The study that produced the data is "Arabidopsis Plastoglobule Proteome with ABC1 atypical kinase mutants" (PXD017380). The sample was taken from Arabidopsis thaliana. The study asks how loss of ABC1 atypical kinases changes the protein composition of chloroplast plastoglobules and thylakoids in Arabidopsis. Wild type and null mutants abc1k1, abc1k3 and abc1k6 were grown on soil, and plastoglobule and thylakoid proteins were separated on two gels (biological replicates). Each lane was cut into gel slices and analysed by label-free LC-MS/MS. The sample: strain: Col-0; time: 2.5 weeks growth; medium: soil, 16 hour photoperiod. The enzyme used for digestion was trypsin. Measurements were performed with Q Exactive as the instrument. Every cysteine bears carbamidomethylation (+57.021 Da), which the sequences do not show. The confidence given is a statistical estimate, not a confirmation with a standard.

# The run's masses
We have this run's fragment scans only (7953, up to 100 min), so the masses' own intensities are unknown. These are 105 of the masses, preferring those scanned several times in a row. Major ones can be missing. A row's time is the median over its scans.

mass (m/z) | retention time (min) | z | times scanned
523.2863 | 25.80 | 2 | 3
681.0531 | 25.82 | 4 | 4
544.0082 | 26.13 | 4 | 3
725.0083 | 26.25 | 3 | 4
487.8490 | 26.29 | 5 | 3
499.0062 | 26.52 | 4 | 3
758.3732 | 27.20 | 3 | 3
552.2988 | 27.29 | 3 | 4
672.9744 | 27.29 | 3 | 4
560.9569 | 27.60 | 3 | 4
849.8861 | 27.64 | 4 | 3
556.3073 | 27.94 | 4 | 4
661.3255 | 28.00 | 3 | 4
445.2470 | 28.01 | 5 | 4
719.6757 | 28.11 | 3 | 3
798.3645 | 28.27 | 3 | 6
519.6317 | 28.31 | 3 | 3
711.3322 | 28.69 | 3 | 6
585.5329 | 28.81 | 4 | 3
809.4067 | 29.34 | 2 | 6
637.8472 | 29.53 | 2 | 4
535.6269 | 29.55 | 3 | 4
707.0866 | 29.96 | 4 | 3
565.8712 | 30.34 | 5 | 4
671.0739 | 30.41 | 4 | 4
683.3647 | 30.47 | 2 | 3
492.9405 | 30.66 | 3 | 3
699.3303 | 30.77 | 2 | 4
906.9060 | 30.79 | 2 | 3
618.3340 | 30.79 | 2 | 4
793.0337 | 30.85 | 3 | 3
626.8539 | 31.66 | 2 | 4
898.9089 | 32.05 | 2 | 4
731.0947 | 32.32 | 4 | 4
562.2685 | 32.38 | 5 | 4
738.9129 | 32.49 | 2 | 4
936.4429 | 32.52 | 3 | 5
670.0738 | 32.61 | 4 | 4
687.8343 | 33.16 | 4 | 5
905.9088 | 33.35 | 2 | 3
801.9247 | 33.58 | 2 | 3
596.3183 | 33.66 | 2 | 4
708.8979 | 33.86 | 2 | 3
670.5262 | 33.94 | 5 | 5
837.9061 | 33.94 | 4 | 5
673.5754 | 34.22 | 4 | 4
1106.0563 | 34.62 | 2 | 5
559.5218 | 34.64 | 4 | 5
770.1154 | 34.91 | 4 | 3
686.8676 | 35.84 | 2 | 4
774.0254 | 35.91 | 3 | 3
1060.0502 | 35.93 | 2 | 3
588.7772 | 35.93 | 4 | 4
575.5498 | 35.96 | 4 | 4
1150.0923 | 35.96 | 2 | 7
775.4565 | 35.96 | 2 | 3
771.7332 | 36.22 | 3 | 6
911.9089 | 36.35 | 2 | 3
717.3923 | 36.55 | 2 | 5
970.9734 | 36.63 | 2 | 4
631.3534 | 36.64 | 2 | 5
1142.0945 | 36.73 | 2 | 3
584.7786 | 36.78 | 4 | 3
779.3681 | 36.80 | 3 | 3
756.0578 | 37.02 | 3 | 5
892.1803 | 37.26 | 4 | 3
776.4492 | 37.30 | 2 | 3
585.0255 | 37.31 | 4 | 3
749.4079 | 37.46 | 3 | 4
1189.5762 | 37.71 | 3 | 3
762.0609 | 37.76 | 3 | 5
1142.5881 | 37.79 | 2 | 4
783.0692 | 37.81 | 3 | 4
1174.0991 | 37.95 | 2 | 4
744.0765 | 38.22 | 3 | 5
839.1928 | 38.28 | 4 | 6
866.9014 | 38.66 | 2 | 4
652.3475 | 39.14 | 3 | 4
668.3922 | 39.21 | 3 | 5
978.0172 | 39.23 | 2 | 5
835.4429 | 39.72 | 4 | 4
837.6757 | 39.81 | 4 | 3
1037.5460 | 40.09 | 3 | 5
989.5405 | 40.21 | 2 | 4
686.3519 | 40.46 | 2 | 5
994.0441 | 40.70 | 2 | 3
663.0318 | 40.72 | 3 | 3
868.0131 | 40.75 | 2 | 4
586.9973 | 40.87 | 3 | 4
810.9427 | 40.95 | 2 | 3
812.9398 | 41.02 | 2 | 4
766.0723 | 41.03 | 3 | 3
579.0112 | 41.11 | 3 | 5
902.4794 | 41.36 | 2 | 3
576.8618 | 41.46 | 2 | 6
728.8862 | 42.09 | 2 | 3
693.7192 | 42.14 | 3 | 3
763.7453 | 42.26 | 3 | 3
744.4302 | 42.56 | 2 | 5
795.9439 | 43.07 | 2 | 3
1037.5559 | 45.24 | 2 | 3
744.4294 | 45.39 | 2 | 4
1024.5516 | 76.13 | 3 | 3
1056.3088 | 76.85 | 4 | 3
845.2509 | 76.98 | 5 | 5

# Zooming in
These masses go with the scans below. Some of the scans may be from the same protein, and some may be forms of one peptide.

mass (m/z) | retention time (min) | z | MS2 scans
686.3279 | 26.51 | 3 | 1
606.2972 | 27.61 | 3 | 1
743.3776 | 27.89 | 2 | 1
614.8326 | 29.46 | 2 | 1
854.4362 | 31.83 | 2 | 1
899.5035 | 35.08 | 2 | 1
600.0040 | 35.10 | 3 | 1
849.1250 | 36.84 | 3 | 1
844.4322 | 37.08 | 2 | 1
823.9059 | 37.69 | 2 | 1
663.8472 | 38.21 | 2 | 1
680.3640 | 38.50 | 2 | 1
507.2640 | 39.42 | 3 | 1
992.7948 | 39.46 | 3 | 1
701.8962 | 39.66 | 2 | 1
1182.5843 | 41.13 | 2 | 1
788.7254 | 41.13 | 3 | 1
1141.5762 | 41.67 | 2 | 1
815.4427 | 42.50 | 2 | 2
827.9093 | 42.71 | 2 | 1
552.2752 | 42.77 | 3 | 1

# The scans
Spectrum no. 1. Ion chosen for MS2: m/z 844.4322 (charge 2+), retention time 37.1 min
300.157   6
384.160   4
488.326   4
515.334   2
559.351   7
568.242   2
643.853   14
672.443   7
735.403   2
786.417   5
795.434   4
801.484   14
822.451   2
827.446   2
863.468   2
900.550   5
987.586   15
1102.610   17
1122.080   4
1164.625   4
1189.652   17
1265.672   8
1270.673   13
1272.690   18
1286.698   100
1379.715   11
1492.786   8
Ions assigned:
488.326: y4
559.351: y5
672.443: y6
801.484: y7
900.550: y8
987.586: y9
1102.610: y10
1189.652: y11
1286.698: y12
643.853: y12++
568.242: b6-H2O
First choice: EGTNPSDSVELALSLR - 0.99
Probably co-isolated: VPINTSTIQFADALAK, 2+, precursor 844.97. Ions: y7 735.403, y8 863.468, y11 1164.625, y12 1265.672, y13 1379.715

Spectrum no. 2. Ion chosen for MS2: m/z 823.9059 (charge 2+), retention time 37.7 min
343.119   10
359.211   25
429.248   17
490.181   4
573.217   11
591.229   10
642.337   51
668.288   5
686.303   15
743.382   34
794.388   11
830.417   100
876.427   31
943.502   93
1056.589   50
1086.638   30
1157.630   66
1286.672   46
Ions assigned:
642.337: y5
743.382: y6
830.417: y7
943.502: y8
1056.589: y9
1157.630: y10
1286.672: y11
490.181: b5
591.229: b6
343.119: b4-H2O
573.217: b6-H2O
686.303: b7-H2O
First choice: DSSAETLLSTPWPSR - 0.99

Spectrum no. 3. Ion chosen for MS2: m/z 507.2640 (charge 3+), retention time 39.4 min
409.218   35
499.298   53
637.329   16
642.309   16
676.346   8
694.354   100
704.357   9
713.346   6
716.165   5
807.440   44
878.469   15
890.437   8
Ions assigned:
409.218: y3
637.329: y5
694.354: y6
807.440: y7
878.469: y8
642.309: b6
713.346: b7
676.346: y6-H2O
First choice: DLGINEALGEVSFR - 0.90

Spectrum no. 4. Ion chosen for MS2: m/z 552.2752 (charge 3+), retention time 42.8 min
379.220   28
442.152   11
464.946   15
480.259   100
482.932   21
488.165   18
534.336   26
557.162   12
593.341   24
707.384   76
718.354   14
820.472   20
Ions assigned:
480.259: y4
593.341: y5
707.384: y6
820.472: y7
488.165: b5
First choice: DGADEISFLNITGFR - 0.90

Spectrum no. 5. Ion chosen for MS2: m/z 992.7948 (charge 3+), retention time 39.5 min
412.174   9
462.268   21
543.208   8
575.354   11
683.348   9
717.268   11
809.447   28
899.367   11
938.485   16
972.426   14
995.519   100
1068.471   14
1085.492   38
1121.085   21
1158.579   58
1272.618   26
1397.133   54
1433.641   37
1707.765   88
Ions assigned:
462.268: y4
575.354: y5
809.447: y7
938.485: y8
995.519: y9
1158.579: y10
1272.618: y11
1707.765: y15
543.208: int PSDEN
First choice: AIPSDENKDWISSTCNYGESFISSIR - 0.90

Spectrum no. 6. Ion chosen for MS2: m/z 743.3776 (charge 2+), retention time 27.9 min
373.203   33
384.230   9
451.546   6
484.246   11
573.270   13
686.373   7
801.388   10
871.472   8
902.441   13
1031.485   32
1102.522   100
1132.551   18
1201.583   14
Ions assigned:
373.203: y3
686.373: y6
801.388: y7
902.441: y8
1031.485: y9
1102.522: y10
1201.583: y11
384.230: b4
484.246: y4-H2O
First choice: VANVAETDLAEPEK - 0.99

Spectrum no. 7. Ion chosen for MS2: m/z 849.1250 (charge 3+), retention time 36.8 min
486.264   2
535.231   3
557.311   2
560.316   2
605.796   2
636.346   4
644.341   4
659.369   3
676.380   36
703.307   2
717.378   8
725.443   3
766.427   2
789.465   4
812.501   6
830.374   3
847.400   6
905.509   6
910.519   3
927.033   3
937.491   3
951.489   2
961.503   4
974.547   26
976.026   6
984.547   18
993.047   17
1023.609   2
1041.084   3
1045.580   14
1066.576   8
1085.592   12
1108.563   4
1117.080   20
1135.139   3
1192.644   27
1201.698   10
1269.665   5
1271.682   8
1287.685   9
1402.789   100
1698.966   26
Ions assigned:
676.380: y6
789.465: y7
974.547: y9
1045.580: y10
1192.644: y11
1402.789: y13
1698.966: y16
993.047: y19++
1066.576: y20++
1117.080: y21++
847.400: b8
905.509: y17-NH3++
984.547: y19-NH3++
1108.563: y21-NH3++
830.374: b8-NH3
951.489: b10-CH4SO
First choice: VNVTM[Oxidation]SAQPAKPIFAGQLPFGLSR - 0.90

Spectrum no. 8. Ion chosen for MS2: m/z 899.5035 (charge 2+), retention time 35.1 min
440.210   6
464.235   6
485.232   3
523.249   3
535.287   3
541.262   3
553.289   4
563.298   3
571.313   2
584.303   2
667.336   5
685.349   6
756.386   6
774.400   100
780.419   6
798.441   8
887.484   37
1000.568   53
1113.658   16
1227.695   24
Ions assigned:
464.235: y4
563.298: y5
774.400: y7
887.484: y8
1000.568: y9
1113.658: y10
1227.695: y11
571.313: b5
685.349: b6
798.441: b7
756.386: y7-H2O
667.336: b6-H2O
780.419: b7-H2O
541.262: int PNVET
First choice: LTVEQNIIIPNVETSK - 0.90

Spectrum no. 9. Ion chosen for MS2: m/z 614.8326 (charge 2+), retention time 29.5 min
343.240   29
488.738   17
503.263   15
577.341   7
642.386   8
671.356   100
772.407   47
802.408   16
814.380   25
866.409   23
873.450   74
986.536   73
Ions assigned:
343.240: y3
503.263: y4
671.356: y6
772.407: y7
873.450: y8
986.536: y9
First choice: LELTTPACPVK - 0.99

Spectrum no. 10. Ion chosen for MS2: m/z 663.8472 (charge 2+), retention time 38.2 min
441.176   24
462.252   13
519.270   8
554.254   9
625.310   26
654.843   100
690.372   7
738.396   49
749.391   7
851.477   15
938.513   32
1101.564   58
Ions assigned:
462.252: y3
625.310: y4
738.396: y5
851.477: y6
938.513: y7
1101.564: y8
654.843: precursor-H2O++
First choice: QPYSLLYWTR - 0.99

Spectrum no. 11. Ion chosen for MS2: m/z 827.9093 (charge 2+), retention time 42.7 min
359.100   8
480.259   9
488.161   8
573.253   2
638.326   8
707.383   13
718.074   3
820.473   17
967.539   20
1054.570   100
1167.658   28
Same neutral mass as scan 4, in a different charge state and at about the same time. Shared peaks include scan 4's b5, y4, y6 and y7.
Ions assigned:
480.259: y4
707.383: y6
820.473: y7
967.539: y8
1054.570: y9
1167.658: y10
488.161: b5
First choice: DGADEISFLNITGFR - 0.90

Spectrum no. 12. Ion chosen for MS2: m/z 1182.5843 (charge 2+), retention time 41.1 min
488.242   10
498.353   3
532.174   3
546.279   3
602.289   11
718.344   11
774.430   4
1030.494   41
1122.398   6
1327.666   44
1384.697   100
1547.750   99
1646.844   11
Ions assigned:
488.242: y4
602.289: y5
1030.494: y9
1327.666: y12
1384.697: y13
1547.750: y14
1646.844: y15
718.344: b7
First choice: VGIFDADVYGPSLPTMVNPESR - 0.90

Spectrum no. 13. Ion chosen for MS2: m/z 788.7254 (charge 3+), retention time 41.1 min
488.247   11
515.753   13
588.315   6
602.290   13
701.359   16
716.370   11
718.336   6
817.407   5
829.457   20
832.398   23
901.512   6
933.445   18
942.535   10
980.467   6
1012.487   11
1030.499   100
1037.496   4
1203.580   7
The same neutral mass as scan 12, in a different charge state and at about the same time. The peaks in common include that scan's b7, y4, y5 and y9.
Ions assigned:
488.247: y4
602.290: y5
701.359: y6
832.398: y7
933.445: y8
1030.499: y9
515.753: y9++
718.336: b7
817.407: b8
980.467: b9
1037.496: b10
1012.487: y9-H2O
1203.580: b12-H2O
First choice: VGIFDADVYGPSLPTMVNPESR - 0.90

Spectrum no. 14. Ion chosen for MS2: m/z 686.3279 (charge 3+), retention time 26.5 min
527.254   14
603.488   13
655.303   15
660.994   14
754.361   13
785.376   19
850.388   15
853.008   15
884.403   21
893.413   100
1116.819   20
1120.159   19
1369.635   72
Ions assigned:
655.303: y5
754.361: y6
527.254: y9++
1369.635: y13
785.376: y15++
893.413: y17++
884.403: y17-H2O++
First choice: TAVSESLGSGDGNKVESYEK - 0.90

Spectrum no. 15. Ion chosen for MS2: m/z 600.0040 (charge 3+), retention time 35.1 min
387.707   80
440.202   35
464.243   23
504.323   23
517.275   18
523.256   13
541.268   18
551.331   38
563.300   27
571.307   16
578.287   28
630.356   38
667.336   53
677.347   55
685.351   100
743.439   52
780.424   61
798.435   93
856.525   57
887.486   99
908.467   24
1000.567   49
The same neutral mass as scan 8, in a different charge state and at about the same time. The peaks in common include scan 8's b5, b6, b7, y4, y5, y8 and y9.
Ions assigned:
464.243: y4
563.300: y5
677.347: y6
387.707: y7++
887.486: y8
1000.567: y9
571.307: b5
685.351: b6
798.435: b7
667.336: b6-H2O
780.424: b7-H2O
First choice: LTVEQNIIIPNVETSK - 0.99

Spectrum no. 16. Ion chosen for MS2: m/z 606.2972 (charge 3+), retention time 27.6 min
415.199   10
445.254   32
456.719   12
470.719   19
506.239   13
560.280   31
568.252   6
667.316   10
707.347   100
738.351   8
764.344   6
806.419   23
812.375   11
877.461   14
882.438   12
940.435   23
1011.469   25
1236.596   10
Ions assigned:
445.254: y4
560.280: y5
707.347: y6
806.419: y7
877.461: y8
1236.596: y12
812.375: b8
940.435: b9
470.719: b9++
1011.469: b10
506.239: b10++
First choice: CIVAHSSGQAVFDGNVR - 0.90

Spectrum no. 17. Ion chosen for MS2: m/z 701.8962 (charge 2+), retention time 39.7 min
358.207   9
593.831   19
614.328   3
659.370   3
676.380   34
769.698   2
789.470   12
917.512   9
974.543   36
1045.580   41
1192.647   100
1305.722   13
Against scan 7, this peptide measures about 1142.58 Da lighter. Recurring here: scan 7's y6, y7, y9, y10 and y11.
Ions assigned:
676.380: y6
789.470: y7
917.512: y8
974.543: y9
1045.580: y10
1192.647: y11
1305.722: y12
358.207: b3
614.328: b6
First choice: PIFAGQLPFGLSR - 0.99

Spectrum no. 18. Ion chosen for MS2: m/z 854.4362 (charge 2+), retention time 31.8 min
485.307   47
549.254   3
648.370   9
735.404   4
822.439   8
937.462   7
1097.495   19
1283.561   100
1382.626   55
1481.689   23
Ions assigned:
485.307: y4
648.370: y5
735.404: y6
822.439: y7
937.462: y8
1097.495: y9
549.254: y9++
1283.561: y11
1382.626: y12
1481.689: y13
First choice: IIVVGECDSSYPIQK - 0.99

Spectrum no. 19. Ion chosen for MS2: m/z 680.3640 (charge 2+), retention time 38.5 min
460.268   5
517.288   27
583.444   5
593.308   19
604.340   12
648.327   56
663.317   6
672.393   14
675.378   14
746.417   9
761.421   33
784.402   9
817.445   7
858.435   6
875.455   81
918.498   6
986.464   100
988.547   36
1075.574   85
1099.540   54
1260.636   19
Ions assigned:
460.268: y3
517.288: y4
648.327: y5
761.421: y6
875.455: y7
988.547: y8
1075.574: y9
1260.636: y11
858.435: y7-NH3
593.308: y10-H2O++
First choice: VGQSLNIMGWVR - 0.99
Probably co-isolated: EGQIYLASPYTAAASALTGR, 3+, precursor 680.69. Ions: y6 604.340, y7 675.378, y8 746.417, y10 918.498

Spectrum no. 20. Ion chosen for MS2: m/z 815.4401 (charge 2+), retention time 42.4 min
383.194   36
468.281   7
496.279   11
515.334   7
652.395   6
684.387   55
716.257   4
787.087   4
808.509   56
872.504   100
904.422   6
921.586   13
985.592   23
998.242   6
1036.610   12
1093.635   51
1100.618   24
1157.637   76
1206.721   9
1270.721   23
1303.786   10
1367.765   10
Ions assigned:
515.334: y4
872.504: y7
985.592: y8
1100.618: y9
1157.637: y10
1270.721: y11
1367.765: y12
684.387: y12++
808.509: y7-CH4SO
921.586: y8-CH4SO
1036.610: y9-CH4SO
1093.635: y10-CH4SO
1206.721: y11-CH4SO
652.395: y12-CH4SO++
383.194: int PLGD
496.279: int PLGDL
First choice: DFPLGDLPM[Oxidation]IQVLR - 0.99

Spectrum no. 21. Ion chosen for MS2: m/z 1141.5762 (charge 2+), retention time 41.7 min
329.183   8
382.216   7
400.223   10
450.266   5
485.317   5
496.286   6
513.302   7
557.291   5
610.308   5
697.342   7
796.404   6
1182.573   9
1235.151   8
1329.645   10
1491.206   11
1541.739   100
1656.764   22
Ions assigned:
450.266: y4
610.308: y5
697.342: y6
796.404: y7
1182.573: y11
1329.645: y12
1541.739: y14
1656.764: y15
400.223: b4
513.302: b5
382.216: b4-H2O
496.286: b5-NH3
329.183: int LSQ
First choice: ALSQIIDPDFGTDIVSCGFVK - 0.99

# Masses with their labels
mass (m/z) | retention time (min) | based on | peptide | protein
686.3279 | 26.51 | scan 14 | TAVSESLGSGDGNKVESYEK | SYNO
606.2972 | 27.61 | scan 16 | CIVAHSSGQAVFDGNVR | ABCI7
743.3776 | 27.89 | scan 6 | VANVAETDLAEPEK | ENGD-2
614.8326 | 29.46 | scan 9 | LELTTPACPVK | HCF101
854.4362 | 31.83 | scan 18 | IIVVGECDSSYPIQK | SYNO
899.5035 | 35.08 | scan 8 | LTVEQNIIIPNVETSK | NIR1
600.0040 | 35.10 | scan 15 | LTVEQNIIIPNVETSK | NIR1
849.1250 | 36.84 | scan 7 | VNVTM[Oxidation]SAQPAKPIFAGQLPFGLSR | HCF101
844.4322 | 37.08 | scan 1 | EGTNPSDSVELALSLR | hypothetical protein (A0A384KCR9)
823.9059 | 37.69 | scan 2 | DSSAETLLSTPWPSR | ABCI7
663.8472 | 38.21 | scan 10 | QPYSLLYWTR | hypothetical protein (A0A384KCR9)
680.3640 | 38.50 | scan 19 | VGQSLNIMGWVR | SYNO
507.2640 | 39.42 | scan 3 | DLGINEALGEVSFR | HCF101
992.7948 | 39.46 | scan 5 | AIPSDENKDWISSTCNYGESFISSIR | HISN4
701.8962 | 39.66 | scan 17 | PIFAGQLPFGLSR | HCF101
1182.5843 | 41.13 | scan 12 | VGIFDADVYGPSLPTMVNPESR | HCF101
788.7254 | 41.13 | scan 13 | VGIFDADVYGPSLPTMVNPESR | HCF101
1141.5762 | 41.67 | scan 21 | ALSQIIDPDFGTDIVSCGFVK | HCF101
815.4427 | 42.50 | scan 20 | DFPLGDLPM[Oxidation]IQVLR | HISN4
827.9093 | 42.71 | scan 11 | DGADEISFLNITGFR | HISN4
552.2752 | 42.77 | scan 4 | DGADEISFLNITGFR | HISN4

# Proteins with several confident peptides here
- Scans 1 and 10: 2 peptides of hypothetical protein (At3g07670, A0A384KCR9). These scans cover residues 176-185 and 322-337 of its 504 residues.
- Scans 2 and 16: 2 peptides of Protein ABCI7, chloroplastic (ABCI7, Q9LQK7). These scans cover residues 72-86 and 359-375 of its 475 residues.
- Scans 3, 7, 9, 12, 13, 17 and 21: 6 peptides of Fe-S cluster assembly factor HCF101, chloroplastic (HCF101, Q6STH5). These scans cover residues 86-131, 151-174 and 208-229 of its 532 residues.
- Scans 4, 5, 11 and 20: 3 peptides of Imidazole glycerol phosphate synthase hisHF, chloroplastic (HISN4, Q9SZ30). These scans cover residues 211-236 and 333-361 of its 592 residues.
- Scans 14, 18 and 19: 3 peptides of Asparagine--tRNA ligase, chloroplastic/mitochondrial (SYNO, O48593). These scans cover residues 60-79, 108-119 and 189-203 of its 567 residues.